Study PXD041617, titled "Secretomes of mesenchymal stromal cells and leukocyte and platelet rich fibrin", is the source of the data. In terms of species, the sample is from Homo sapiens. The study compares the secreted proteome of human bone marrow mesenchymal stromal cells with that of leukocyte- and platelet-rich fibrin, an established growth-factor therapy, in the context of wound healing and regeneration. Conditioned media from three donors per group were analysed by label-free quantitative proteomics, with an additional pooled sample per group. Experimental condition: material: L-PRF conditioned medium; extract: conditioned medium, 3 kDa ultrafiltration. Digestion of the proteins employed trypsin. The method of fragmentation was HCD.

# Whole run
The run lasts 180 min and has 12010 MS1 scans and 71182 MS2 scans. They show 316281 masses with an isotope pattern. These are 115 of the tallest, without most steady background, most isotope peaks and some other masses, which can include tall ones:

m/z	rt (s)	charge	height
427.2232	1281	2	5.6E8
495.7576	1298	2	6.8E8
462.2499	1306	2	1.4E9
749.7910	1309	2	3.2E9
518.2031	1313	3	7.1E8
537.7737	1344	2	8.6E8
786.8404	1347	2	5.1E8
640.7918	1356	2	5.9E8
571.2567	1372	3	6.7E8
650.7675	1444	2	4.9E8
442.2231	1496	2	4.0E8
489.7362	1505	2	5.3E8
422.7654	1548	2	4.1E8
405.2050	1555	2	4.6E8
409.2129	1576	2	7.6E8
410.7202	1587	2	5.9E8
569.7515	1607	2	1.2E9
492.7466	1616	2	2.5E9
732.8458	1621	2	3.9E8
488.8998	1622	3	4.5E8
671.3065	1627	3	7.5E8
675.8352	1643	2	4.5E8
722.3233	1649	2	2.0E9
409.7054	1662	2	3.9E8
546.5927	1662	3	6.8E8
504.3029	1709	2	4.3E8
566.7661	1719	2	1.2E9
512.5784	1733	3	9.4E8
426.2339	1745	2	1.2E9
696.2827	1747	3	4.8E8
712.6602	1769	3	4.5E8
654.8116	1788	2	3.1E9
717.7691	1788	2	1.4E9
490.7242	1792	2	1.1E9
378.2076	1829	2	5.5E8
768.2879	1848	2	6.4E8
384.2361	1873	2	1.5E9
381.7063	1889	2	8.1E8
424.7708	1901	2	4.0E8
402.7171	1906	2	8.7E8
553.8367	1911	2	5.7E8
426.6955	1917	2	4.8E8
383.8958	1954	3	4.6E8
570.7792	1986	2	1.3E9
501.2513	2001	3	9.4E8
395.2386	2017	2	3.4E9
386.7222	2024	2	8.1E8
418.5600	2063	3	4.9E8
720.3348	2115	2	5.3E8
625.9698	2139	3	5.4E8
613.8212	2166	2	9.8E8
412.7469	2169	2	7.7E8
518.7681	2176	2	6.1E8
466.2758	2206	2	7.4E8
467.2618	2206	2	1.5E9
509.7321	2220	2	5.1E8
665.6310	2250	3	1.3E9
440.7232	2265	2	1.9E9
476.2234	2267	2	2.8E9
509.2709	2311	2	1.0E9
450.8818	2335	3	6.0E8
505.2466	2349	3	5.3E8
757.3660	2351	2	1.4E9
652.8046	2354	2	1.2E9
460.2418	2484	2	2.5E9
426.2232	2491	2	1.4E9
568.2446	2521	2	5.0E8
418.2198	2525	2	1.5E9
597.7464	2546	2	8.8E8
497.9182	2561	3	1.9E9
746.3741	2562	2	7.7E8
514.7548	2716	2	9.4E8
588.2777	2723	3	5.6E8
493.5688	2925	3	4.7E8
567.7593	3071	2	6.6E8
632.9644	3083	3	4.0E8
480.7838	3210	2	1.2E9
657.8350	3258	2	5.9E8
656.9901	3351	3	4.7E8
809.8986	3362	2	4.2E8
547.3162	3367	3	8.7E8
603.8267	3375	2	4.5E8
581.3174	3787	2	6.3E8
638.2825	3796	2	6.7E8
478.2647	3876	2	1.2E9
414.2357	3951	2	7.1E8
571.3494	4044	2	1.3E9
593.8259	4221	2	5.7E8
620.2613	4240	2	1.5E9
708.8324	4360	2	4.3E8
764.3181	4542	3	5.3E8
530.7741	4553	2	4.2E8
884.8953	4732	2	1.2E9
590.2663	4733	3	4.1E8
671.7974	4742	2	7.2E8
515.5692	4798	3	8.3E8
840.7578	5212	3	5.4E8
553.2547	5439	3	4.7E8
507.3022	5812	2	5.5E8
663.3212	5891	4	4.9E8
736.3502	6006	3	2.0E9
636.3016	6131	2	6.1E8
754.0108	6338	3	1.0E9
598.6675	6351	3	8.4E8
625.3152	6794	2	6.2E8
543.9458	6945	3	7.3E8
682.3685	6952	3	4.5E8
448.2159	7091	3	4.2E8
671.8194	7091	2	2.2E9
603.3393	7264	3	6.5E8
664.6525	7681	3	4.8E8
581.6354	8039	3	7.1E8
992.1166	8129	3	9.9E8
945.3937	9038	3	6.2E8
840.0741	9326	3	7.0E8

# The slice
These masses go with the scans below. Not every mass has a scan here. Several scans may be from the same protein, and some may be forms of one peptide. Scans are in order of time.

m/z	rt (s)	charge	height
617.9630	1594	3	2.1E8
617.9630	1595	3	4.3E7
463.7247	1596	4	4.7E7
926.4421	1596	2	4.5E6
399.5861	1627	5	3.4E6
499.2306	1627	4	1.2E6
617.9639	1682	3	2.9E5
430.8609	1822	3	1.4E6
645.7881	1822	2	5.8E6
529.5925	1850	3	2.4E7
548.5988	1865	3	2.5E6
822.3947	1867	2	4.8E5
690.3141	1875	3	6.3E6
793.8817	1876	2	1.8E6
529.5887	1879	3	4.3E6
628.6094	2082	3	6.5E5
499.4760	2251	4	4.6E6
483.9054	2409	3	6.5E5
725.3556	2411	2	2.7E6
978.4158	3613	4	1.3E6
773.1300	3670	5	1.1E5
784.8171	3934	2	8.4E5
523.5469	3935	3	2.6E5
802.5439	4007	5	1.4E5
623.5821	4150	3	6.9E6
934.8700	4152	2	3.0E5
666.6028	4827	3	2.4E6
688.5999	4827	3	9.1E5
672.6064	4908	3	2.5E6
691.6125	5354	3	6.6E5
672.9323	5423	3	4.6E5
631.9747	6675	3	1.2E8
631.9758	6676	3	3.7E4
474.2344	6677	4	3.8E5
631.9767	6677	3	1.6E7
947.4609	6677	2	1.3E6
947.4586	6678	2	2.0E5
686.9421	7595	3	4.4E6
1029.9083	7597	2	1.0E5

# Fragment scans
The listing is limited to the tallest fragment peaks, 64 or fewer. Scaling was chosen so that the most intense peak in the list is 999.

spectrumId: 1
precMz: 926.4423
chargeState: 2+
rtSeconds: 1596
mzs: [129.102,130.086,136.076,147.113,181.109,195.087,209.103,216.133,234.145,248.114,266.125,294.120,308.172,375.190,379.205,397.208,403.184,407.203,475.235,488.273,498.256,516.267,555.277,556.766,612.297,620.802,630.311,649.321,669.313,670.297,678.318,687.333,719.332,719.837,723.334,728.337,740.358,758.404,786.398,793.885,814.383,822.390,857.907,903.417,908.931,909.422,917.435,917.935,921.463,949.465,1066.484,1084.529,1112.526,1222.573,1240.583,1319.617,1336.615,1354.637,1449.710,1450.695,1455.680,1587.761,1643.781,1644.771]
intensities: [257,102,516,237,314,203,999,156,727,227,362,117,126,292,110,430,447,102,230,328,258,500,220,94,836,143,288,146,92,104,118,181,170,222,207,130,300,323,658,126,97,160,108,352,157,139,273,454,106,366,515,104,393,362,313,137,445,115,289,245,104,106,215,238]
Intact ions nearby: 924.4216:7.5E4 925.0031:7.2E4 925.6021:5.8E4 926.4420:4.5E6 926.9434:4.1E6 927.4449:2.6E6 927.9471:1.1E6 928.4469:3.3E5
Fragment ions:
147.11,y_1+ +K
234.15,y_2+ +S
397.21,y_3+ +Y
498.26,y_4+ +T
555.28,y_5+ +G
612.30,y_6+ +G
740.36,y_7+ +Q
903.42,y_8+ +Y
1066.48,y_9+ +Y
1222.57,y_11+ +GV
1336.62,y_12+ +N
1449.71,y_13+ +L
793.89,y_14++ +H
1643.78,y_15+ +G
822.39,y_15++
857.91,y_16++ +A
209.10,b_2+ +HA
266.13,b_3+ +G
403.18,b_4+ +H
516.27,b_5+ +L
630.31,b_6+ +N
687.33,b_7+ +G
786.40,b_8+ +V
949.47,b_9+ +Y
475.24,b_9++
1112.53,b_10+ +Y
556.77,b_10++
1240.58,b_11+ +Q
620.80,b_11++
1354.64,b_13+ +GG
1455.68,b_14+ +T
728.34,b_14++
129.10,y_1-H2O+
130.09,y_1-NH3+
216.13,y_2-H2O+
723.33,y_7-NH3+
248.11,b_3-H2O+
719.33,b_14-H2O++
181.11,a_2+
375.19,a_4+
488.27,a_5+
758.40,a_8+
921.46,a_9+
1084.53,a_10+
917.44,precursor-H2O++
917.94,precursor-NH3++
195.09,internal-GH
308.17,internal-GHL
136.08,Y immonium
719.84,b_14-H2O++ iso1
1644.77,y_15+ iso1
Putative IDs:
* HAGHLNGVYYQGGTYSK: near certain, 99%

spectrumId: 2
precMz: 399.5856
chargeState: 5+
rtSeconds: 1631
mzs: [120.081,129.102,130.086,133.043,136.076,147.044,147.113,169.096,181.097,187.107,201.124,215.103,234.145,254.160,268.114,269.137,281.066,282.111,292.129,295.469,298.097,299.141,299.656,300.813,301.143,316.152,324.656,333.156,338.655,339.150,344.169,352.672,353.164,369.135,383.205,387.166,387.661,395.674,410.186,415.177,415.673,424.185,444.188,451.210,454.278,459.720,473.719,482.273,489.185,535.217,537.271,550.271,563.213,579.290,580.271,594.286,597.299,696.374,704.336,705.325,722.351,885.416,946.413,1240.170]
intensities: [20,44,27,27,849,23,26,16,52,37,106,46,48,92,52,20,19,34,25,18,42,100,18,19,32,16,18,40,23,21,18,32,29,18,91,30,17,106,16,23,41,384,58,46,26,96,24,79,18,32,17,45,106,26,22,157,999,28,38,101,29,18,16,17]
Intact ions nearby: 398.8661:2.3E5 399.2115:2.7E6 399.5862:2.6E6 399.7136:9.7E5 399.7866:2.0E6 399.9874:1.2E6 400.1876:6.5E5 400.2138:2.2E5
Fragment ions:
147.11,y_1+ +K
234.15,y_2+ +S
537.27,y_5+ +GT(-18.01)Y
269.14,y_5++
594.29,y_6+ +G
722.35,y_7+ +Q
885.42,y_8+ +Y
298.10,b_2+ +C(+57.02)H
369.14,b_3+ +A
563.21,b_5+ +GH
282.11,b_5++
338.66,b_6++ +L
395.67,b_7++ +N
424.19,b_8++ +G
473.72,b_9++ +V
316.15,b_9+++
129.10,y_1-H2O+
130.09,y_1-NH3+
704.34,y_7-H2O+
705.33,y_7-NH3+
352.67,y_7-H2O++
353.16,y_7-NH3++
387.17,b_7-NH3++
415.18,b_8-H2O++
415.67,b_8-NH3++
133.04,a_1+
535.22,a_5+
292.13,internal-YQ
136.08,Y immonium
Putative IDs:
* C(+57.02)HAGHLNGVYYQGGT(-18.01)YSK: very likely, 85%
* other: long shot, 15%

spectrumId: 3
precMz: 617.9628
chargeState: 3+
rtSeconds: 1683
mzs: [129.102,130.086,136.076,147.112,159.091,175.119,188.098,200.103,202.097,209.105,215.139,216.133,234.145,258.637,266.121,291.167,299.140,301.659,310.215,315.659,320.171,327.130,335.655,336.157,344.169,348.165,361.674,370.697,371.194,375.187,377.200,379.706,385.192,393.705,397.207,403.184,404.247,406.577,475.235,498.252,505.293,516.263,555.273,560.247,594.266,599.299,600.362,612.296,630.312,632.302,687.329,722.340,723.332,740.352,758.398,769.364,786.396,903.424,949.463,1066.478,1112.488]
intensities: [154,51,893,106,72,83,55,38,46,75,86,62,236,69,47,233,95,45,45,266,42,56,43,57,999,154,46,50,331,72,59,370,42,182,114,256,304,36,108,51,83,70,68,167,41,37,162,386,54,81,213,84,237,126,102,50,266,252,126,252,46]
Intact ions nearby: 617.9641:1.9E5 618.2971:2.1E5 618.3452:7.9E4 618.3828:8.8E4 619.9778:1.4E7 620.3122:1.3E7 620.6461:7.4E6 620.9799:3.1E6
The same neutral mass as scan 1, at another charge. Recurring here: scan 1's y_2+, y_3+, y_4+, y_5+, y_6+, y_7+, y_8+ and y_9+.
Fragment ions:
147.11,y_1+ +K
234.15,y_2+ +S
397.21,y_3+ +Y
498.25,y_4+ +T
555.27,y_5+ +G
612.30,y_6+ +G
740.35,y_7+ +Q
903.42,y_8+ +Y
1066.48,y_9+ +Y
209.11,b_2+ +HA
266.12,b_3+ +G
403.18,b_4+ +H
202.10,b_4++
516.26,b_5+ +L
258.64,b_5++
630.31,b_6+ +N
315.66,b_6++
687.33,b_7+ +G
344.17,b_7++
786.40,b_8+ +V
393.71,b_8++
949.46,b_9+ +Y
475.24,b_9++
129.10,y_1-H2O+
130.09,y_1-NH3+
216.13,y_2-H2O+
722.34,y_7-H2O+
723.33,y_7-NH3+
361.67,y_7-H2O++
335.66,b_7-NH3++
769.36,b_8-NH3+
385.19,b_8-NH3++
375.19,a_4+
136.08,Y immonium
Putative IDs:
* HAGHLNGVYYQGGTYSK: near certain, 99%

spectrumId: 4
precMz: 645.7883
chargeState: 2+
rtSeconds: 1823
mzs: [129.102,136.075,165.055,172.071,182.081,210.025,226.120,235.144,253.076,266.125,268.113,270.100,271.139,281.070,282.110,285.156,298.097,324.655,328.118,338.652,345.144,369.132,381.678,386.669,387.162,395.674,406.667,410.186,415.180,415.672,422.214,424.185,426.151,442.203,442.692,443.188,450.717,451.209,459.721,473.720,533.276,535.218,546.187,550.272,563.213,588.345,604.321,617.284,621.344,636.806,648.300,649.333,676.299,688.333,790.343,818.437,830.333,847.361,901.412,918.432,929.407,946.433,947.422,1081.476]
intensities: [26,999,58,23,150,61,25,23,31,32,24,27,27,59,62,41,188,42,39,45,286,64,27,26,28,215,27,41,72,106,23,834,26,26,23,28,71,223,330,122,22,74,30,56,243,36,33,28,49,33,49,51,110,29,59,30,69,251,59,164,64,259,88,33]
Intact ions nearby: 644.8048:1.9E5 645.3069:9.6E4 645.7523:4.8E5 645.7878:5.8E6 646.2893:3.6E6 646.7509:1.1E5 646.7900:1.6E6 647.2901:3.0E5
Relative to scan 2, this peptide measures about 703.33 Da lighter. Shared peaks include that scan's b_2+, b_3+, b_5+, b_5++, b_6++, b_7++, b_8++ and b_9++. Shifted by that mass: scan 2's y_8+ to 182.08 (y_1+ here).
Fragment ions:
182.08,y_1+ +Y
345.14,y_2+ +Y
298.10,b_2+ +C(+57.02)H
369.13,b_3+ +A
426.15,b_4+ +G
563.21,b_5+ +H
282.11,b_5++
676.30,b_6+ +L
338.65,b_6++
790.34,b_7+ +N
395.67,b_7++
847.36,b_8+ +G
424.19,b_8++
946.43,b_9+ +V
473.72,b_9++
386.67,b_7-H2O++
387.16,b_7-NH3++
830.33,b_8-NH3+
415.18,b_8-H2O++
415.67,b_8-NH3++
929.41,b_9-NH3+
270.10,a_2+
535.22,a_5+
648.30,a_6+
918.43,a_9+
172.07,internal-NG
266.13,internal-HAG
271.14,internal-NGV
285.16,internal-LNG
422.21,internal-GHLN
136.08,Y immonium
Putative IDs:
* C(+57.02)HAGHLNGVYY: near certain, 99%

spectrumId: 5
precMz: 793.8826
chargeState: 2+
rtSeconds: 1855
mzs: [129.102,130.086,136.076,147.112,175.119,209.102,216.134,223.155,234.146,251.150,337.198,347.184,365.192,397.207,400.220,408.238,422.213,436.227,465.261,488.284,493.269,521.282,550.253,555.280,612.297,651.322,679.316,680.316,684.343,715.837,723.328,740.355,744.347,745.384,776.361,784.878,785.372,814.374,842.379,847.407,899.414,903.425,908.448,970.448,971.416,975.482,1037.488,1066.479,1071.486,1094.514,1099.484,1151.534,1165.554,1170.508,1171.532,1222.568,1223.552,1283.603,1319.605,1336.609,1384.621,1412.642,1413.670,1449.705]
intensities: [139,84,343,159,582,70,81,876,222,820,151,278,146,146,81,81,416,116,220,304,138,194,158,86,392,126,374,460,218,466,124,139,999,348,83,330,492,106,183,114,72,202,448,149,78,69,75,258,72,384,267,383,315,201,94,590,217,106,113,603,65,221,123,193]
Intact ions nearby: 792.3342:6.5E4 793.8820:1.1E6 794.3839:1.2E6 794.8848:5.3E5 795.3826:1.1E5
Compared with scan 3, the neutral mass is about 265.12 Da lighter. The peaks in common include that scan's y_1+, y_2+, y_3+, y_5+, y_6+, y_7+, y_8+ and y_9+. Shifted by that mass: scan 3's b_5+ to 251.15 (b_2+ here), b_6+ to 365.19 (b_3+ here), b_7+ to 422.21 (b_4+ here), b_8+ to 521.28 (b_5+ here), b_9+ to 684.34 (b_6+ here).
Fragment ions:
147.11,y_1+ +K
234.15,y_2+ +S
397.21,y_3+ +Y
555.28,y_5+ +GT
612.30,y_6+ +G
740.36,y_7+ +Q
903.43,y_8+ +Y
1066.48,y_9+ +Y
1165.55,y_10+ +V
1222.57,y_11+ +G
1336.61,y_12+ +N
1449.71,y_13+ +L
251.15,b_2+ +HL
365.19,b_3+ +N
422.21,b_4+ +G
521.28,b_5+ +V
684.34,b_6+ +Y
847.41,b_7+ +Y
129.10,y_1-H2O+
130.09,y_1-NH3+
216.13,y_2-H2O+
723.33,y_7-NH3+
347.18,b_3-H2O+
1071.49,b_10-H2O+
223.16,a_2+
337.20,a_3+
784.88,precursor-H2O++
785.37,precursor-NH3++
136.08,Y immonium
Putative IDs:
* HLNGVYYQGGTYSK: near certain, 99%

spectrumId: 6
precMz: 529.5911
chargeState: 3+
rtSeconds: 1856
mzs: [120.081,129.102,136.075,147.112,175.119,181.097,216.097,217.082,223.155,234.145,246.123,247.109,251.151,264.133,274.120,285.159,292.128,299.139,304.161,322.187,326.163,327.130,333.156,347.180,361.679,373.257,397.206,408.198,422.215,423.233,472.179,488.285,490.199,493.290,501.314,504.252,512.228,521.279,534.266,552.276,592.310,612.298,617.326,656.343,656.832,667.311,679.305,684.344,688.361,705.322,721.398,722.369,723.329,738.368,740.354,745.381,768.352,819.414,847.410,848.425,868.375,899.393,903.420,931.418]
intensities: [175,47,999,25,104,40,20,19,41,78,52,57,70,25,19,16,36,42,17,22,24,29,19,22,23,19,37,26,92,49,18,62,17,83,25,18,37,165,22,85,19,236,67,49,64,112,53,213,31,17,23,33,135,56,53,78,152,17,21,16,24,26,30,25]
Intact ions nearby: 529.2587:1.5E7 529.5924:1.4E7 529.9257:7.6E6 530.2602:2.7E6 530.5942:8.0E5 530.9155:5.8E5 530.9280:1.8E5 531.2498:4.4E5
Same neutral mass as scan 5, at another charge and at about the same time. Shared peaks include that scan's b_6+, b_7+, y_1+, y_2+, y_3+, y_6+, y_7+ and y_8+.
Fragment ions:
147.11,y_1+ +K
234.15,y_2+ +S
397.21,y_3+ +Y
612.30,y_6+ +GGT
740.35,y_7+ +Q
903.42,y_8+ +Y
408.20,y_11+++ +GVY
251.15,b_2+ +HL
422.22,b_4+ +NG
521.28,b_5+ +V
684.34,b_6+ +Y
847.41,b_7+ +Y
129.10,y_1-H2O+
723.33,y_7-NH3+
361.68,y_7-H2O++
347.18,b_3-H2O+
504.25,b_5-NH3+
223.16,a_2+
493.29,a_5+
819.41,a_7+
216.10,internal-GGT
264.13,internal-YQ-CO
292.13,internal-YQ
136.08,Y immonium
Putative IDs:
* HLNGVYYQGGTYSK: near certain, 99%

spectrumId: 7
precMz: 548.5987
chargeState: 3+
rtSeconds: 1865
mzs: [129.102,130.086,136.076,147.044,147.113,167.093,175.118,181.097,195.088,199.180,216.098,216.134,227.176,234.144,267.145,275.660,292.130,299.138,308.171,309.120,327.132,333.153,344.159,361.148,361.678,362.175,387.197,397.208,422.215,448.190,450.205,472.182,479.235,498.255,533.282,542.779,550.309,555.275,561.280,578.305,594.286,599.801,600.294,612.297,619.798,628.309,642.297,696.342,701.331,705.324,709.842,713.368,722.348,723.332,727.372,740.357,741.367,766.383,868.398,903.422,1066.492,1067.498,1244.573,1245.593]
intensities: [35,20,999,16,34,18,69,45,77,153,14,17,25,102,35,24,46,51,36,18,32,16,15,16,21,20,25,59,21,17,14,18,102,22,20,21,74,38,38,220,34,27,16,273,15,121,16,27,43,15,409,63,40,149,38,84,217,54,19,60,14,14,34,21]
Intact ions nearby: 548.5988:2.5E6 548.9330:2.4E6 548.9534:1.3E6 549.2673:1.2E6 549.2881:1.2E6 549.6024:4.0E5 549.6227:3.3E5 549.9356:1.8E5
Compared with scan 6, the neutral mass is about 57.02 Da heavier. Shared peaks include that scan's y_1+, y_2+, y_3+, y_6+, y_7+ and y_8+. Shifted by that mass: scan 6's b_2+ to 308.17 (b_3+ here), b_4+ to 479.24 (b_5+ here), b_5+ to 578.31 (b_6+ here), b_6+ to 741.37 (b_7+ here).
Fragment ions:
147.11,y_1+ +K
234.14,y_2+ +S
397.21,y_3+ +Y
498.26,y_4+ +T
555.28,y_5+ +G
612.30,y_6+ +G
740.36,y_7+ +Q
903.42,y_8+ +Y
1066.49,y_9+ +Y
195.09,b_2+ +GH
308.17,b_3+ +L
422.22,b_4+ +N
479.24,b_5+ +G
578.31,b_6+ +V
741.37,b_7+ +Y
129.10,y_1-H2O+
130.09,y_1-NH3+
216.13,y_2-H2O+
594.29,y_6-H2O+
722.35,y_7-H2O+
723.33,y_7-NH3+
361.68,y_7-H2O++
561.28,b_6-NH3+
167.09,a_2+
550.31,a_6+
713.37,a_7+
216.10,internal-GGT
292.13,internal-YQ
299.14,internal-YY-CO
327.13,internal-YY
344.16,internal-QGGT
136.08,Y immonium
1067.50,y_9+ iso1
Putative IDs:
* GHLNGVYYQGGTYSK: near certain, 99%

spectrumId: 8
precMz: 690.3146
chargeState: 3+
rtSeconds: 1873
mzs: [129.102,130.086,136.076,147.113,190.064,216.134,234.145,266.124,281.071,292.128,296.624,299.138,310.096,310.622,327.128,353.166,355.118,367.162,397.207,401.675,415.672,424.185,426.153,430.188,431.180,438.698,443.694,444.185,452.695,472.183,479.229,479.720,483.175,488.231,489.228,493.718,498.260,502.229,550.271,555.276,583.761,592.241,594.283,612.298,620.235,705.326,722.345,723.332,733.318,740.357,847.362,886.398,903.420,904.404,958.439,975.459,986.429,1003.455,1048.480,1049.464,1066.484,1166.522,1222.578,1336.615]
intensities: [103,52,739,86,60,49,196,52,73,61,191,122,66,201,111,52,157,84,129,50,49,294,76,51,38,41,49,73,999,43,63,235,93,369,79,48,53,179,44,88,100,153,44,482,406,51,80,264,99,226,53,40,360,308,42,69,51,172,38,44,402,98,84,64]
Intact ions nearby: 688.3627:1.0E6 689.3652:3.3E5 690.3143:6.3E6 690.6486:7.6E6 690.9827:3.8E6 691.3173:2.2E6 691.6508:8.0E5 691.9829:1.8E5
Fragment ions:
147.11,y_1+ +K
234.15,y_2+ +S
397.21,y_3+ +Y
498.26,y_4+ +T
555.28,y_5+ +G
612.30,y_6+ +G
740.36,y_7+ +Q
903.42,y_8+ +Y
1066.48,y_9+ +Y
1222.58,y_11+ +GV
1336.62,y_12+ +N
355.12,b_2+ +(+57.02)-C(+57.02)H
426.15,b_3+ +A
483.18,b_4+ +G
620.24,b_5+ +H
310.62,b_5++
733.32,b_6+ +L
367.16,b_6++
847.36,b_7+ +N
424.19,b_7++
452.70,b_8++ +G
1003.46,b_9+ +V
502.23,b_9++
1166.52,b_10+ +Y
583.76,b_10++
129.10,y_1-H2O+
130.09,y_1-NH3+
216.13,y_2-H2O+
594.28,y_6-H2O+
722.35,y_7-H2O+
723.33,y_7-NH3+
886.40,y_8-NH3+
1048.48,y_9-H2O+
1049.46,y_9-NH3+
415.67,b_7-NH3++
443.69,b_8-H2O++
444.19,b_8-NH3++
986.43,b_9-NH3+
493.72,b_9-NH3++
190.06,a_1+
592.24,a_5+
705.33,a_6+
975.46,a_9+
266.12,internal-HAG
292.13,internal-YQ
136.08,Y immonium
Putative IDs:
* (+57.02)-C(+57.02)HAGHLNGVYYQGGTYSK: toss-up, 40%
* C(+57.02)H(+57.02)AGHLNGVYYQGGTYSK: long shot, 35%
* other: long shot, 25%

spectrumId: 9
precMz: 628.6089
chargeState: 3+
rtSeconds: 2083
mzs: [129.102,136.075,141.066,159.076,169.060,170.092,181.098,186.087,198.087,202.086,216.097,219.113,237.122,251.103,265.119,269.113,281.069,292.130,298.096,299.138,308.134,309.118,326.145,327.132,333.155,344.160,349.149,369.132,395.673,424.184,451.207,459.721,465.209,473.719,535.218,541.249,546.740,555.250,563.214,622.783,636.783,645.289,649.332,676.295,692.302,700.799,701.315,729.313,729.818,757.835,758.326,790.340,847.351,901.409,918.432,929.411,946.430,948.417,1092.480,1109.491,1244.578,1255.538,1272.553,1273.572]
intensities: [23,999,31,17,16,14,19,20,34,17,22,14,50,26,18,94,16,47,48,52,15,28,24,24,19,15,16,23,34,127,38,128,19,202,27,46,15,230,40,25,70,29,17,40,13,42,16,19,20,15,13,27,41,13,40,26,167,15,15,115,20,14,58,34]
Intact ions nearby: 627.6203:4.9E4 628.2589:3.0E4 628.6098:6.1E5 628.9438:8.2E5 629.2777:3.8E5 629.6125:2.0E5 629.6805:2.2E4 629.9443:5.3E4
Relative to scan 4, this peptide measures about 593.24 Da heavier. Recurring here: that scan's b_5+, b_6+, b_7+, b_7++, b_8+, b_8++, b_9+ and b_9++.
Fragment ions:
269.11,y_2+ +YS
298.10,b_2+ +C(+57.02)H
369.13,b_3+ +A
563.21,b_5+ +GH
676.30,b_6+ +L
790.34,b_7+ +N
395.67,b_7++
847.35,b_8+ +G
424.18,b_8++
946.43,b_9+ +V
473.72,b_9++
1109.49,b_10+ +Y
555.25,b_10++
1272.55,b_11+ +Y
636.78,b_11++
729.31,b_13++ +QG
757.84,b_14++ +G
251.10,y_2-H2O+
929.41,b_9-NH3+
465.21,b_9-NH3++
546.74,b_10-NH3++
1255.54,b_11-NH3+
692.30,b_12-NH3++
535.22,a_5+
918.43,a_9+
141.07,internal-GT-H2O
159.08,internal-GT
186.09,internal-QG
198.09,internal-GGT-H2O
216.10,internal-GGT
237.12,internal-TY-CO
265.12,internal-TY
292.13,internal-YQ
299.14,internal-YY-CO
327.13,internal-YY
349.15,internal-YQG
136.08,Y immonium
729.82,b_13++ iso1
Putative IDs:
* C(+57.02)HAGHLNGVYYQGGTYS: near certain, 99%

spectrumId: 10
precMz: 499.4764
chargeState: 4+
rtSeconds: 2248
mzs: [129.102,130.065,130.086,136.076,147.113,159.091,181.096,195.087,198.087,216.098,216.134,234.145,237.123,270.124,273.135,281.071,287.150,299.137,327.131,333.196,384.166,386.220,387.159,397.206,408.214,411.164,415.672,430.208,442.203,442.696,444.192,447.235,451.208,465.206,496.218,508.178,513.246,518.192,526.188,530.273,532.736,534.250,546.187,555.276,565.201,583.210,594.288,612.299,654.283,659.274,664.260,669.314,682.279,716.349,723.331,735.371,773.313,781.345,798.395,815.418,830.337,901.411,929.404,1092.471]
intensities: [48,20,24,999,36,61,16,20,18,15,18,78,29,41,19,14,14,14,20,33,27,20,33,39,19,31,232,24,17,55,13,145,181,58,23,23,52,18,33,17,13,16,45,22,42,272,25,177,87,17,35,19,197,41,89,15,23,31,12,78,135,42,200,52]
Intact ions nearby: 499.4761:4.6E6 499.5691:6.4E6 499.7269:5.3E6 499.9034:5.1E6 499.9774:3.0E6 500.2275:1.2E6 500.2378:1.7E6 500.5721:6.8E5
Compared with scan 1, this peptide measures about 143.01 Da heavier. Recurring here: scan 1's y_1+, y_2+, y_3+, y_5+ and y_6+. Moved by the same mass: scan 1's b_4+ to 546.19 (b_5+ here), b_5+ to 659.27 (b_6+ here), b_6+ to 773.31 (b_7+ here), b_7+ to 830.34 (b_8+ here), b_8+ to 929.40 (b_9+ here).
Fragment ions:
147.11,y_1+ +K
234.15,y_2+ +S
397.21,y_3+ +Y
555.28,y_5+ +GT
612.30,y_6+ +G
281.07,b_2+ +C(+39.99)H
546.19,b_5+ +AGH
659.27,b_6+ +L
773.31,b_7+ +N
387.16,b_7++
830.34,b_8+ +G
415.67,b_8++
929.40,b_9+ +V
465.21,b_9++
1092.47,b_10+ +Y
129.10,y_1-H2O+
130.09,y_1-NH3+
216.13,y_2-H2O+
594.29,y_6-H2O+
723.33,y_7-NH3+
716.35,y_13-H2O++
518.19,a_5+
901.41,a_9+
195.09,internal-GH
198.09,internal-GGT-H2O
216.10,internal-GGT
136.08,Y immonium
Putative IDs:
* C(+39.99)HAGHLNGVYYQGGTYSK: likely, 75%
* other: long shot, 25%

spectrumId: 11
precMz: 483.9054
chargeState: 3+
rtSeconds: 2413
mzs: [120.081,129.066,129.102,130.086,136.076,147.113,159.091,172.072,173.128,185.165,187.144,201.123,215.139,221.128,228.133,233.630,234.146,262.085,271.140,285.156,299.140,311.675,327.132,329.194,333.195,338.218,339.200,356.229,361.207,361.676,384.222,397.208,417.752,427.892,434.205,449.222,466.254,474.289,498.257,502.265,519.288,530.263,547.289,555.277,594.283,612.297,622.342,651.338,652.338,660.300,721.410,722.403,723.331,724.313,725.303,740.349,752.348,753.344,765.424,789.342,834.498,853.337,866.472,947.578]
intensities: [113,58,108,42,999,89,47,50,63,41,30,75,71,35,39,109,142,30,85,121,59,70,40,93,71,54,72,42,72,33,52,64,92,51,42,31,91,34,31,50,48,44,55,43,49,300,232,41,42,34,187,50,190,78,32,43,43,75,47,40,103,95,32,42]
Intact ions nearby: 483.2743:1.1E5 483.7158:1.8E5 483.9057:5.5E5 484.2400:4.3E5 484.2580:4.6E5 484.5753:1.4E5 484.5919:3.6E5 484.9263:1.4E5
Compared with scan 5, the neutral mass is about 137.06 Da lighter. The peaks in common include that scan's y_1+, y_2+, y_3+, y_5+, y_6+ and y_7+. Shifted by that mass: that scan's b_3+ to 228.13 (b_2+ here), b_4+ to 285.16 (b_3+ here), b_5+ to 384.22 (b_4+ here), b_6+ to 547.29 (b_5+ here).
Fragment ions:
147.11,y_1+ +K
234.15,y_2+ +S
397.21,y_3+ +Y
498.26,y_4+ +T
555.28,y_5+ +G
612.30,y_6+ +G
740.35,y_7+ +Q
228.13,b_2+ +LN
285.16,b_3+ +G
384.22,b_4+ +V
547.29,b_5+ +Y
129.10,y_1-H2O+
130.09,y_1-NH3+
594.28,y_6-H2O+
723.33,y_7-NH3+
361.68,y_7-H2O++
660.30,y_12-NH3++
530.26,b_5-NH3+
356.23,a_4+
172.07,internal-NG
271.14,internal-NGV
299.14,internal-YY-CO
327.13,internal-YY
434.21,internal-NGVY
136.08,Y immonium
Putative IDs:
* LNGVYYQGGTYSK: near certain, 99%

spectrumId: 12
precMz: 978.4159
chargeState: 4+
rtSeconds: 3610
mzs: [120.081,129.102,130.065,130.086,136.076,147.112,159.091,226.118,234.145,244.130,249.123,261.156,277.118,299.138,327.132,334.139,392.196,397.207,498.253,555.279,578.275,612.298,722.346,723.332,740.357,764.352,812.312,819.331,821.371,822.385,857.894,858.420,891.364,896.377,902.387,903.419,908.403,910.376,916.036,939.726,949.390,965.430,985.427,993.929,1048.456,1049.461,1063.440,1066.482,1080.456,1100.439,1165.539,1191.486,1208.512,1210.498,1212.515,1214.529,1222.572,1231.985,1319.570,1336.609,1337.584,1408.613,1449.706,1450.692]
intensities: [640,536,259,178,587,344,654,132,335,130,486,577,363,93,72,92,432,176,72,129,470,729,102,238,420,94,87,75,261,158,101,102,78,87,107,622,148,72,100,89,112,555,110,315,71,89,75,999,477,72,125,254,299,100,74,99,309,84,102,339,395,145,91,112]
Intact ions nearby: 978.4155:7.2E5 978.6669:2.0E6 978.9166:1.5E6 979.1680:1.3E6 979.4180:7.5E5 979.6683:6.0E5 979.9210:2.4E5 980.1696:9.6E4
Against scan 1, the neutral mass is about 2058.76 Da heavier. Shared peaks include scan 1's y_6+, y_7+, y_8+, y_9+, y_11+, y_12+, y_13+ and y_15++.
Fragment ions:
147.11,y_1+ +K
234.15,y_2+ +S
397.21,y_3+ +Y
498.25,y_4+ +T
555.28,y_5+ +G
612.30,y_6+ +G
740.36,y_7+ +Q
903.42,y_8+ +Y
1066.48,y_9+ +Y
1165.54,y_10+ +V
1222.57,y_11+ +G
1336.61,y_12+ +N
1449.71,y_13+ +L
822.39,y_15++ +GH
277.12,b_2+ +FE
334.14,b_3+ +G
916.04,b_25+++
129.10,y_1-H2O+
130.09,y_1-NH3+
722.35,y_7-H2O+
723.33,y_7-NH3+
1049.46,y_9-NH3+
249.12,a_2+
299.14,internal-YY-CO
327.13,internal-YY
120.08,F immonium
136.08,Y immonium
159.09,W immonium
Putative IDs:
* FEGNCAEQDGSGWWM(+15.99)NKCHAGHLNGVYYQGGTYSK: toss-up, 60%
* FEGNCAEQDGSGW(+15.99)WMNKCHAGHLNGVYYQGGTYSK: long shot, 10%
* FEGNCAEQDGSGWW(+15.99)MNKCHAGHLNGVYYQGGTYSK: long shot, 10%
* other: long shot, 20%

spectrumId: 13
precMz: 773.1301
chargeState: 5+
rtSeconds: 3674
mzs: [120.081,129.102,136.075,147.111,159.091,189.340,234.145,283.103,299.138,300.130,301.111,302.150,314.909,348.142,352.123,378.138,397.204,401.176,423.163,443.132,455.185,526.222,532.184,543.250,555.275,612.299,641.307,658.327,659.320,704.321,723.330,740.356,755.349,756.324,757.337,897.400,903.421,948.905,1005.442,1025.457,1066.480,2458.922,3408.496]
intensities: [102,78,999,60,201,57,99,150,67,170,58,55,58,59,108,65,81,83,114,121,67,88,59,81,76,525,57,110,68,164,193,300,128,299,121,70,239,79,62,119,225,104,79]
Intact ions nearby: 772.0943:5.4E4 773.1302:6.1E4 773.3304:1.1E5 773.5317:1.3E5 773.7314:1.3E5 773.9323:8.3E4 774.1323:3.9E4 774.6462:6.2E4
Relative to scan 1, the neutral mass is about 2009.74 Da heavier. Shared peaks include scan 1's y_1+, y_2+, y_3+, y_5+, y_6+, y_7+, y_8+ and y_9+.
Fragment ions:
147.11,y_1+ +K
234.15,y_2+ +S
397.20,y_3+ +Y
555.28,y_5+ +GT
612.30,y_6+ +G
740.36,y_7+ +Q
903.42,y_8+ +Y
1066.48,y_9+ +Y
301.11,b_3+ +EGN
532.18,b_5+ +C(+57.02)A
129.10,y_1-H2O+
723.33,y_7-NH3+
283.10,b_3-H2O+
443.13,b_4-H2O+
136.08,Y immonium
159.09,W immonium
Putative IDs:
* EGNC(+57.02)AEQDGSGWWMNKC(+57.02)HAGHLNGVYYQGGTYSK: very likely, 90%

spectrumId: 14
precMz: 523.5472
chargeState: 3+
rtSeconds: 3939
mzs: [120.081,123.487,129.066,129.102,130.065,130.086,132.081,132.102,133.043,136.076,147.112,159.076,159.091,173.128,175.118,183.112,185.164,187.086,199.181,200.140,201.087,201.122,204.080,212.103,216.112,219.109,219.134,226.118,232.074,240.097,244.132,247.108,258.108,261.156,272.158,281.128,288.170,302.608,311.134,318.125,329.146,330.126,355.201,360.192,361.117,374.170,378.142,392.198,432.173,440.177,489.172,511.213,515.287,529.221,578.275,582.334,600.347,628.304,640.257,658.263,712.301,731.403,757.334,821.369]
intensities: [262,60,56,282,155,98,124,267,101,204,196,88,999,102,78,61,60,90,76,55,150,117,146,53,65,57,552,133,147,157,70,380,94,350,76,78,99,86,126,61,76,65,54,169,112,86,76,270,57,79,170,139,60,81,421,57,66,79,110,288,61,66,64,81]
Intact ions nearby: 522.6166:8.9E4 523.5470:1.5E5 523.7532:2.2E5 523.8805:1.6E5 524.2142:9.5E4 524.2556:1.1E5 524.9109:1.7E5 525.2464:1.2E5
Fragment ions:
147.11,y_1+ +K
261.16,y_2+ +N
392.20,y_3+ +M
578.28,y_4+ +W
821.37,y_6+ +GW
232.07,b_2+ +C(+57.02)A
361.12,b_3+ +E
489.17,b_4+ +Q
129.10,y_1-H2O+
130.09,y_1-NH3+
244.13,y_2-NH3+
281.13,y_4-NH3++
374.17,y_5-NH3++
133.04,a_1+
204.08,a_2+
311.13,internal-AEQ-H2O
329.15,internal-AEQ
432.17,internal-WMN
159.09,W immonium
Putative IDs:
* C(+57.02)AEQDGSGWWMNK: near certain, 99%

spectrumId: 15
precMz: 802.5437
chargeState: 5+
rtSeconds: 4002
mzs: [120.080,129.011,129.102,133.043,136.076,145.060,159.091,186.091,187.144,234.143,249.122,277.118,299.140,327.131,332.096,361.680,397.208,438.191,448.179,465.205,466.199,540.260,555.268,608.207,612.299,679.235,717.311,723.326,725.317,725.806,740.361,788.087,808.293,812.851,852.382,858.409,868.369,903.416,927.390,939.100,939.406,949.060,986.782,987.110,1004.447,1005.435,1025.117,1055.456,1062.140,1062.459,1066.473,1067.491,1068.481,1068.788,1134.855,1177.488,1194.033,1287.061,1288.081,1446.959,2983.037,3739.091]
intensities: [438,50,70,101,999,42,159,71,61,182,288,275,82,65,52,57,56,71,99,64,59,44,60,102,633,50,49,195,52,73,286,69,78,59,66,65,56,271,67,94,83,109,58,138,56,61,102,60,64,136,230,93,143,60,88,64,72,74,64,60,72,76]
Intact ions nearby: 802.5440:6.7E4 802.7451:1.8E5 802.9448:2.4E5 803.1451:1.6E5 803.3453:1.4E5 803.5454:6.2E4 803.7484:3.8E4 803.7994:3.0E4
Relative to scan 13, this peptide measures about 147.07 Da heavier. Shared peaks include scan 13's y_2+, y_3+, y_5+, y_6+, y_7+, y_8+ and y_9+. Moved by the same mass: that scan's b_3+ to 448.18 (b_4+ here).
Fragment ions:
234.14,y_2+ +SK
397.21,y_3+ +Y
555.27,y_5+ +GT
612.30,y_6+ +G
740.36,y_7+ +Q
903.42,y_8+ +Y
1066.47,y_9+ +Y
986.78,y_26+++
1025.12,y_27+++ +D
277.12,b_2+ +FE
448.18,b_4+ +GN
608.21,b_5+ +C(+57.02)
808.29,b_7+ +AE
129.10,y_1-H2O+
723.33,y_7-NH3+
361.68,y_7-H2O++
249.12,a_2+
145.06,internal-GS
299.14,internal-YY-CO
327.13,internal-YY
120.08,F immonium
133.04,C(cam) immonium
136.08,Y immonium
159.09,W immonium
987.11,y_26+++ iso1
Putative IDs:
* FEGNC(+57.02)AEQDGSGWWMNKC(+57.02)HAGHLNGVYYQGGTYSK: very likely, 90%

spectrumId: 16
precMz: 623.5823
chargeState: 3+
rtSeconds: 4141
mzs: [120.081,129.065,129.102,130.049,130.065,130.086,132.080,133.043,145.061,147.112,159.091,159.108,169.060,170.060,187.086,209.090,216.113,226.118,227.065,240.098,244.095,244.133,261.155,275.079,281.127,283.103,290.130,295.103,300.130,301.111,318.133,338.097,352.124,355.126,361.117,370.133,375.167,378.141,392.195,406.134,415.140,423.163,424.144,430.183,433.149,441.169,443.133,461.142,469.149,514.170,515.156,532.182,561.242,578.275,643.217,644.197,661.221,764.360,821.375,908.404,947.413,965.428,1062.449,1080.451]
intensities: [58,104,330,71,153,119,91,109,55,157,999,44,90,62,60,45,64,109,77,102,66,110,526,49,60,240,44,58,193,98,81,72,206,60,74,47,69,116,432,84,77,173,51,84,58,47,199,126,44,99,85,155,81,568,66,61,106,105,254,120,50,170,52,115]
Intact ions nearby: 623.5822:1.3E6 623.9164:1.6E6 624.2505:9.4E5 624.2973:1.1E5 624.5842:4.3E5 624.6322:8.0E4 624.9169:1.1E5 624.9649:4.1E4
Against scan 14, the neutral mass is about 300.11 Da heavier. Shared peaks include scan 14's y_1+, y_2+, y_3+, y_4+ and y_6+. Shifted by that mass: scan 14's b_2+ to 532.18 (b_5+ here), b_3+ to 661.22 (b_6+ here).
Fragment ions:
147.11,y_1+ +K
261.16,y_2+ +N
392.20,y_3+ +M
578.28,y_4+ +W
764.36,y_5+ +W
821.38,y_6+ +G
908.40,y_7+ +S
965.43,y_8+ +G
1080.45,y_9+ +D
301.11,b_3+ +EGN
461.14,b_4+ +C(+57.02)
532.18,b_5+ +A
661.22,b_6+ +E
129.10,y_1-H2O+
130.09,y_1-NH3+
244.13,y_2-NH3+
375.17,y_3-NH3+
561.24,y_4-NH3+
281.13,y_4-NH3++
947.41,y_8-H2O+
1062.45,y_9-H2O+
169.06,b_2-H2O+
283.10,b_3-H2O+
443.13,b_4-H2O+
514.17,b_5-H2O+
515.16,b_5-NH3+
643.22,b_6-H2O+
644.20,b_6-NH3+
433.15,a_4+
145.06,internal-GS
275.08,internal-NC(+57.02)
361.12,internal-C(+57.02)AE
430.18,internal-GWW
133.04,C(cam) immonium
159.09,W immonium
Putative IDs:
* EGNC(+57.02)AEQDGSGWWMNK: near certain, 99%

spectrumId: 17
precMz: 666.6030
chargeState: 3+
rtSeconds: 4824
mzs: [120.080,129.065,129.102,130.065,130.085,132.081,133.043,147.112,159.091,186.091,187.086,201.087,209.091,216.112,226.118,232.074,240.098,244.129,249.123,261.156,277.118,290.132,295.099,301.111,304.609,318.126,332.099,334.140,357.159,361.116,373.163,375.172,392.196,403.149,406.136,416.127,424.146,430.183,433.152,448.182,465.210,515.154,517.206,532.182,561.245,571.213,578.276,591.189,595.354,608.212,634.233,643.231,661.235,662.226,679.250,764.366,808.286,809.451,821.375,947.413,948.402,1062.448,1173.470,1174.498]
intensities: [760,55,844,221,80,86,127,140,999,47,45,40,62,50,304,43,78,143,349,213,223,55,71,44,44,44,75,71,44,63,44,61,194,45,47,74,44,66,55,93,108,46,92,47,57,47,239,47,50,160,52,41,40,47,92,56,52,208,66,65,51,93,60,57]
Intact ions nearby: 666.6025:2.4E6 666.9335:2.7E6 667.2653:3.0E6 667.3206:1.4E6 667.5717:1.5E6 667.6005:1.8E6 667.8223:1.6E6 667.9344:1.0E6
Against scan 16, this peptide measures about 129.06 Da heavier. Recurring here: scan 16's y_1+, y_2+, y_3+, y_4+ and y_6+.
Fragment ions:
147.11,y_1+ +K
261.16,y_2+ +N
392.20,y_3+ +M
578.28,y_4+ +W
821.38,y_6+ +GW
947.41,y_8+ +GS(-18.01)
1062.45,y_9+ +D
277.12,b_2+ +FE
334.14,b_3+ +G
448.18,b_4+ +N
608.21,b_5+ +C(+57.02)
679.25,b_6+ +A
808.29,b_7+ +E
129.10,y_1-H2O+
130.09,y_1-NH3+
244.13,y_2-NH3+
375.17,y_3-NH3+
561.25,y_4-NH3+
465.21,y_8-H2O++
1173.47,y_10-NH3+
591.19,b_5-NH3+
661.24,b_6-H2O+
662.23,b_6-NH3+
249.12,a_2+
201.09,internal-AE
232.07,internal-C(+57.02)A
290.13,internal-WM-CO
301.11,internal-EGN
318.13,internal-WM
332.10,internal-GNC(+57.02)
361.12,internal-C(+57.02)AE
373.16,internal-WW
120.08,F immonium
133.04,C(cam) immonium
159.09,W immonium
Putative IDs:
* FEGNC(+57.02)AEQDGS(-18.01)GWWMNK: likely, 65%
* FEGNC(+57.02)AEQD(-18.01)GSGWWMNK: long shot, 25%

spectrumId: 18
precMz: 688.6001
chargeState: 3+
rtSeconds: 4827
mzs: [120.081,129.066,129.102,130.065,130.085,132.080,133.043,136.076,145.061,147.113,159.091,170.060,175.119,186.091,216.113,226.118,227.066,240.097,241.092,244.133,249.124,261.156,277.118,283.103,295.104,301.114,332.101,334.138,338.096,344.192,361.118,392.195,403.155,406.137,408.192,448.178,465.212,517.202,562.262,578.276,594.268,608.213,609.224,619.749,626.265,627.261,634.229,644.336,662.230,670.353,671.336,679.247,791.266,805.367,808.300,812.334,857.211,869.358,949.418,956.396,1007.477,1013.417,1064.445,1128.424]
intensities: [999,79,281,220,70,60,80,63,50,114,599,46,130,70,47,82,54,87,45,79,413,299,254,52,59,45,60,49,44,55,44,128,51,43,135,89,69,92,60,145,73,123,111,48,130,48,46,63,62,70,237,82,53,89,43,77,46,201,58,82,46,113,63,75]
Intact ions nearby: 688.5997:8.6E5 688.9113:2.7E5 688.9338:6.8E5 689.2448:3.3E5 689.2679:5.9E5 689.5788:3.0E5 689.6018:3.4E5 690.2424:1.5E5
Compared with scan 15, the neutral mass is about 1944.90 Da lighter. Recurring here: scan 15's b_2+, b_4+, b_5+ and b_7+.
Fragment ions:
147.11,y_1+ +K
261.16,y_2+ +N
408.19,y_3+ +M(+15.99)
626.27,y_4+ +W(+31.99)
812.33,y_5+ +W
869.36,y_6+ +G
956.40,y_7+ +S
1013.42,y_8+ +G
1128.42,y_9+ +D
277.12,b_2+ +FE
334.14,b_3+ +G
448.18,b_4+ +N
608.21,b_5+ +C(+57.02)
679.25,b_6+ +A
808.30,b_7+ +E
129.10,y_1-H2O+
130.09,y_1-NH3+
244.13,y_2-NH3+
344.19,y_3-CH4SO+
562.26,y_4-CH4SO+
609.22,y_4-NH3+
805.37,y_6-CH4SO+
949.42,y_8-CH4SO+
1064.45,y_9-CH4SO+
619.75,y_10-H2O++
662.23,b_6-NH3+
791.27,b_7-NH3+
249.12,a_2+
145.06,internal-GS
283.10,internal-EGN-H2O
301.11,internal-EGN
332.10,internal-GNC(+57.02)
361.12,internal-C(+57.02)AE
120.08,F immonium
133.04,C(cam) immonium
159.09,W immonium
Putative IDs:
* FEGNC(+57.02)AEQDGSGWW(+31.99)M(+15.99)NK: toss-up, 60%
* FEGNC(+57.02)AEQDGSGW(+31.99)WM(+15.99)NK: long shot, 30%

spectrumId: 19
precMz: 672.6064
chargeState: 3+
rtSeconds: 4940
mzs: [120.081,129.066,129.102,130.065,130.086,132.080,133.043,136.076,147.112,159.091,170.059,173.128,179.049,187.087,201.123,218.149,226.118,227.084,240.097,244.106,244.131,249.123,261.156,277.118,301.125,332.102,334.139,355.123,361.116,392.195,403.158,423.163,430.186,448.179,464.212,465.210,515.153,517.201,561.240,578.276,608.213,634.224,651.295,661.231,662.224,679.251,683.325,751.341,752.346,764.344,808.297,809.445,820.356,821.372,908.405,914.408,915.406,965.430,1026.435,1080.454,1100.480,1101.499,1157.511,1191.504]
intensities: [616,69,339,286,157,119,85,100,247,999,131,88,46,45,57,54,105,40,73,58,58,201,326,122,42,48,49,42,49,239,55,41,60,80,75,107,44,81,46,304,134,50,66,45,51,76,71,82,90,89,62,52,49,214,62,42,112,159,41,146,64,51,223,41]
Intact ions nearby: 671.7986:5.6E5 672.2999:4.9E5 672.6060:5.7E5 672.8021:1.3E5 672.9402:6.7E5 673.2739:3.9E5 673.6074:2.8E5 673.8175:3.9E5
Compared with scan 16, the neutral mass is about 147.07 Da heavier. Recurring here: scan 16's y_1+, y_2+, y_3+, y_4+, y_6+, y_7+, y_8+ and y_9+. Shifted by that mass: scan 16's b_3+ to 448.18 (b_4+ here), b_4+ to 608.21 (b_5+ here), b_5+ to 679.25 (b_6+ here), b_6+ to 808.30 (b_7+ here).
Fragment ions:
147.11,y_1+ +K
261.16,y_2+ +N
392.20,y_3+ +M
578.28,y_4+ +W
821.37,y_6+ +GW
908.41,y_7+ +S
965.43,y_8+ +G
1080.45,y_9+ +D
277.12,b_2+ +FE
334.14,b_3+ +G
448.18,b_4+ +N
608.21,b_5+ +C(+57.02)
679.25,b_6+ +A
808.30,b_7+ +E
129.10,y_1-H2O+
130.09,y_1-NH3+
244.13,y_2-NH3+
662.22,b_6-NH3+
249.12,a_2+
244.11,internal-GW
332.10,internal-GNC(+57.02)
361.12,internal-C(+57.02)AE
430.19,internal-GWW
120.08,F immonium
133.04,C(cam) immonium
159.09,W immonium
Putative IDs:
* FEGNC(+57.02)AEQDGSGWWMNK: near certain, 99%

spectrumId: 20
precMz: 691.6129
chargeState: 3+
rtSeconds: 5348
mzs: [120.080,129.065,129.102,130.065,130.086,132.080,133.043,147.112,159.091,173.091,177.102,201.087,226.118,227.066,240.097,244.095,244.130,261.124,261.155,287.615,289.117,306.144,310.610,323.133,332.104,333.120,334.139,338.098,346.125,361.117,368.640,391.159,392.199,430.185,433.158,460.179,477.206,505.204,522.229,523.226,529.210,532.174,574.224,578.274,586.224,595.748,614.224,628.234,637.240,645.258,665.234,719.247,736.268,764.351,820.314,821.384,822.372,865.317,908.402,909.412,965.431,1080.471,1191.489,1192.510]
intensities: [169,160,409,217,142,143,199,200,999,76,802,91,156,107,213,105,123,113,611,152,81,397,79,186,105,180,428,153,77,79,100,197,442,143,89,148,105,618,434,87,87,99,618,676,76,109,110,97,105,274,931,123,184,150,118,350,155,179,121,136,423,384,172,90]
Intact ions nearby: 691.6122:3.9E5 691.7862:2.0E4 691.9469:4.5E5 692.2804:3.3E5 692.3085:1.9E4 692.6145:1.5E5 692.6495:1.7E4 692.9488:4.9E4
Relative to scan 19, the neutral mass is about 57.02 Da heavier. The peaks in common include scan 19's y_1+, y_2+, y_3+, y_4+, y_6+, y_7+, y_8+ and y_9+. Shifted by that mass: that scan's b_2+ to 334.14, b_3+ to 391.16, b_4+ to 505.20, b_5+ to 665.23, b_6+ to 736.27.
Fragment ions:
147.11,y_1+ +K
261.16,y_2+ +N
392.20,y_3+ +M
578.27,y_4+ +W
764.35,y_5+ +W
821.38,y_6+ +G
908.40,y_7+ +S
965.43,y_8+ +G
1080.47,y_9+ +D
334.14,b_2+ +(+57.02)-FE
391.16,b_3+ +G
505.20,b_4+ +N
665.23,b_5+ +C(+57.02)
736.27,b_6+ +A
865.32,b_7+ +E
129.10,y_1-H2O+
130.09,y_1-NH3+
244.13,y_2-NH3+
1191.49,y_10-NH3+
595.75,y_10-H2O++
719.25,b_6-NH3+
177.10,a_1+
306.14,a_2+
477.21,a_4+
637.24,a_5+
173.09,internal-AE-CO
201.09,internal-AE
244.10,internal-QD
332.10,internal-GNC(+57.02)
361.12,internal-C(+57.02)AE
430.19,internal-GWW
120.08,F immonium
133.04,C(cam) immonium
159.09,W immonium
909.41,y_7+ iso1
Putative IDs:
* (+57.02)-FEGNC(+57.02)AEQDGSGWWMNK: toss-up, 60%
* FE(+57.02)GNC(+57.02)AEQDGSGWWMNK: long shot, 10%
* other: long shot, 30%

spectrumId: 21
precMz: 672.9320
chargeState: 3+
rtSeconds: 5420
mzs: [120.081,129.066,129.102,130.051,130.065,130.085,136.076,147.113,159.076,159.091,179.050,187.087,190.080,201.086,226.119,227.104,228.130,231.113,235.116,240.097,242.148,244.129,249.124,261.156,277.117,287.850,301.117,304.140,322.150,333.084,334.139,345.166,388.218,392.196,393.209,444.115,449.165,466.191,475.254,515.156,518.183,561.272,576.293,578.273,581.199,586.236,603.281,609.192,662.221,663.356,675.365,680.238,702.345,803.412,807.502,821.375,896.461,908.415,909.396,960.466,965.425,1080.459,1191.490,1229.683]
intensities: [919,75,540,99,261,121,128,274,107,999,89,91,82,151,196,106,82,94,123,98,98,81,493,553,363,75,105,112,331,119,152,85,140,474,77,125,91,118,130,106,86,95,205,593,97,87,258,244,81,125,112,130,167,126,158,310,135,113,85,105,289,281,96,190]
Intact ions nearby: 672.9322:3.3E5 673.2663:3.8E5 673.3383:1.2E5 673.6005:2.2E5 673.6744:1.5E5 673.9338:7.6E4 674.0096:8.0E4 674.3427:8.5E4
Compared with scan 19, the neutral mass is about 0.98 Da heavier. Recurring here: scan 19's y_1+, y_2+, y_3+, y_4+, y_6+, y_7+, y_8+ and y_9+. Moved by the same mass: that scan's b_4+ to 449.17, b_5+ to 609.19, b_6+ to 680.24.
Fragment ions:
147.11,y_1+ +K
261.16,y_2+ +N
392.20,y_3+ +M
578.27,y_4+ +W
821.38,y_6+ +GW
908.42,y_7+ +S
965.43,y_8+ +G
1080.46,y_9+ +D
277.12,b_2+ +FE
334.14,b_3+ +G
449.17,b_4+ +N(+0.98)
609.19,b_5+ +C(+57.02)
680.24,b_6+ +A
129.10,y_1-H2O+
130.09,y_1-NH3+
244.13,y_2-NH3+
1191.49,y_10-NH3+
662.22,b_6-H2O+
249.12,a_2+
581.20,a_5+
201.09,internal-AE
333.08,internal-GN(+0.98)C(+57.02)
120.08,F immonium
159.09,W immonium
Putative IDs:
* FEGN(+0.98)C(+57.02)AEQDGSGWWMNK: near certain, 98%

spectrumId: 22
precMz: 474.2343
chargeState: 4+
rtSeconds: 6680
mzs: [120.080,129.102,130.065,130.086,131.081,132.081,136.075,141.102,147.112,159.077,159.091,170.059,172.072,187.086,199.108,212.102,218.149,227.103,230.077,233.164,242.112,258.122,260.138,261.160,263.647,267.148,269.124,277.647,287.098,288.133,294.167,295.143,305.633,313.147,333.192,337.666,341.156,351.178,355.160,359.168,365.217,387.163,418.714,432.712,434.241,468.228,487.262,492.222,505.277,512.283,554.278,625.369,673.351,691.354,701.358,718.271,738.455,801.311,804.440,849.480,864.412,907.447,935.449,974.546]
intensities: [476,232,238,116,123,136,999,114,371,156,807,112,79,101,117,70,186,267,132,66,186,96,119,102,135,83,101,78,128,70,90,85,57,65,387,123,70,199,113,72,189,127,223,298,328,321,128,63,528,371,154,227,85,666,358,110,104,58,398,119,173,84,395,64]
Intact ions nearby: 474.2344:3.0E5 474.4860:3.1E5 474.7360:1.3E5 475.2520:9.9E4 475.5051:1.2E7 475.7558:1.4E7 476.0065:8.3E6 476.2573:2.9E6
Fragment ions:
147.11,y_1+ +K
333.19,y_2+ +W
434.24,y_3+ +T
505.28,y_4+ +A
691.35,y_5+ +W
804.44,y_6+ +I
974.55,y_8+ +GI
159.08,b_2+ +AS
129.10,y_1-H2O+
130.09,y_1-NH3+
487.26,y_4-H2O+
673.35,y_5-H2O+
337.67,y_5-NH3++
242.11,b_3-H2O+
131.08,a_2+
172.07,internal-NG
199.11,internal-TP
212.10,internal-PN
230.08,internal-DN
258.12,internal-WA
260.14,internal-TW-CO
269.12,internal-PNG
287.10,internal-DNG
288.13,internal-TW
359.17,internal-WAT
136.08,Y immonium
159.09,W immonium
Putative IDs:
* ASTPNGYDNGIIWATWK: near certain, 99%

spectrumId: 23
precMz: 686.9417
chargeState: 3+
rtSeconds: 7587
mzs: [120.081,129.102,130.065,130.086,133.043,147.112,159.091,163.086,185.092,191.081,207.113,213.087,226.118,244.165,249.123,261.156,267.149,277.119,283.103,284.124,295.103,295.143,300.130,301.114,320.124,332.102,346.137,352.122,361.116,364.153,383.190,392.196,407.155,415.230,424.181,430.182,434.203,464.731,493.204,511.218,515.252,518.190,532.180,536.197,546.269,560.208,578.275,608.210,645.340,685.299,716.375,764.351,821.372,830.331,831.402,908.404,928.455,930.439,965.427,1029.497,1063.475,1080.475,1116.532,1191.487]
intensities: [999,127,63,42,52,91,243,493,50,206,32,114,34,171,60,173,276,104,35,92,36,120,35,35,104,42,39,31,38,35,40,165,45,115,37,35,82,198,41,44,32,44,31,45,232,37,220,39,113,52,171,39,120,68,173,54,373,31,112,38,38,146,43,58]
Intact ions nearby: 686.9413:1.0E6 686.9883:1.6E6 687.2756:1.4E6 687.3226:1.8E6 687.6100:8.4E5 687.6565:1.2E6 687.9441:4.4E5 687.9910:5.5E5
Against scan 19, this peptide measures about 43.01 Da heavier. Shared peaks include scan 19's y_1+, y_2+, y_3+, y_4+, y_6+, y_7+ and y_8+. Shifted by that mass: that scan's b_2+ to 320.12.
Fragment ions:
147.11,y_1+ +K
261.16,y_2+ +N
392.20,y_3+ +M
578.28,y_4+ +W
764.35,y_5+ +W
821.37,y_6+ +G
908.40,y_7+ +S
965.43,y_8+ +G
191.08,b_1+ +(+43.01)-F
320.12,b_2+ +E
129.10,y_1-H2O+
130.09,y_1-NH3+
1191.49,y_10-NH3+
163.09,a_1+
283.10,internal-EGN-H2O
301.11,internal-EGN
332.10,internal-GNC(+57.02)
361.12,internal-C(+57.02)AE
120.08,F immonium
133.04,C(cam) immonium
159.09,W immonium
Putative IDs:
* (+43.01)-FEGNC(+57.02)AEQDGSGWWMNK: very likely, 85%
* other: long shot, 15%

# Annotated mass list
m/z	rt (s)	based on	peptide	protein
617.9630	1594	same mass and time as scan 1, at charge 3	HAGHLNGVYYQGGTYSK	FGG
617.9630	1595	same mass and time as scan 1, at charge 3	HAGHLNGVYYQGGTYSK	FGG
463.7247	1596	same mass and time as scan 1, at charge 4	HAGHLNGVYYQGGTYSK	FGG
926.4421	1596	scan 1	HAGHLNGVYYQGGTYSK	FGG
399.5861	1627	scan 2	C(+57.02)HAGHLNGVYYQGGT(-18.01)YSK	FGG
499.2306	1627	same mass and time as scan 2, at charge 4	C(+57.02)HAGHLNGVYYQGGT(-18.01)YSK	FGG
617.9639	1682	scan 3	HAGHLNGVYYQGGTYSK	FGG
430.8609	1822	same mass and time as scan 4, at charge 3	C(+57.02)HAGHLNGVYY	FGG
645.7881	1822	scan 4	C(+57.02)HAGHLNGVYY	FGG
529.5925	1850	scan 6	HLNGVYYQGGTYSK	FGG
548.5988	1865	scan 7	GHLNGVYYQGGTYSK	FGG
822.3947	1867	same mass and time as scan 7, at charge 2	GHLNGVYYQGGTYSK	FGG
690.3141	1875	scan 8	(+57.02)-C(+57.02)HAGHLNGVYYQGGTYSK (only a guess)	FGG, if the peptide is right
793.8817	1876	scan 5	HLNGVYYQGGTYSK	FGG
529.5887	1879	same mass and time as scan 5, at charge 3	HLNGVYYQGGTYSK	FGG
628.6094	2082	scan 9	C(+57.02)HAGHLNGVYYQGGTYS	FGG
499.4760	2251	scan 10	C(+39.99)HAGHLNGVYYQGGTYSK (uncertain)	FGG, if the peptide is right
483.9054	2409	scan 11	LNGVYYQGGTYSK	FGG
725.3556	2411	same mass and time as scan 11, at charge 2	LNGVYYQGGTYSK	FGG
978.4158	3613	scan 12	FEGNCAEQDGSGWWM(+15.99)NKCHAGHLNGVYYQGGTYSK (site uncertain)	FGG
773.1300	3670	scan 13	EGNC(+57.02)AEQDGSGWWMNKC(+57.02)HAGHLNGVYYQGGTYSK	FGG
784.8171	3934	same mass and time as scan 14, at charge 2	C(+57.02)AEQDGSGWWMNK	FGG
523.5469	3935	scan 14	C(+57.02)AEQDGSGWWMNK	FGG
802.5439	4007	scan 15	FEGNC(+57.02)AEQDGSGWWMNKC(+57.02)HAGHLNGVYYQGGTYSK	FGG
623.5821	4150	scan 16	EGNC(+57.02)AEQDGSGWWMNK	FGG
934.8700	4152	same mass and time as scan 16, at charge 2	EGNC(+57.02)AEQDGSGWWMNK	FGG
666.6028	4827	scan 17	FEGNC(+57.02)AEQDGS(-18.01)GWWMNK (site uncertain)	FGG
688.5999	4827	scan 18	FEGNC(+57.02)AEQDGSGWW(+31.99)M(+15.99)NK (site uncertain)	FGG
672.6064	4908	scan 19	FEGNC(+57.02)AEQDGSGWWMNK	FGG
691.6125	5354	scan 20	(+57.02)-FEGNC(+57.02)AEQDGSGWWMNK (uncertain)	FGG, if the peptide is right
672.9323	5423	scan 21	FEGN(+0.98)C(+57.02)AEQDGSGWWMNK	FGG
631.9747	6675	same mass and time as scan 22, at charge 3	ASTPNGYDNGIIWATWK	FGG
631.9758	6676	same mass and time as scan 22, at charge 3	ASTPNGYDNGIIWATWK	FGG
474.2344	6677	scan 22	ASTPNGYDNGIIWATWK	FGG
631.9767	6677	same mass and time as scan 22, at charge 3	ASTPNGYDNGIIWATWK	FGG
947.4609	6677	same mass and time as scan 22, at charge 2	ASTPNGYDNGIIWATWK	FGG
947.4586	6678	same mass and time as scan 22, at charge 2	ASTPNGYDNGIIWATWK	FGG
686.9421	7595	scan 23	(+43.01)-FEGNC(+57.02)AEQDGSGWWMNK	FGG
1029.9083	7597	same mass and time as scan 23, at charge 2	(+43.01)-FEGNC(+57.02)AEQDGSGWWMNK	FGG

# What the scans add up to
- Scans 1, 2, 3, 4, 5, 6, 7, 9, 11, 12, 13, 14, 15, 16, 17, 18, 19, 21, 22 and 23: 13 peptides of Fibrinogen gamma chain (FGG, P02679). These scans cover residues 348-399 of its 453 residues. Scans 8, 10 and 20 may belong here too.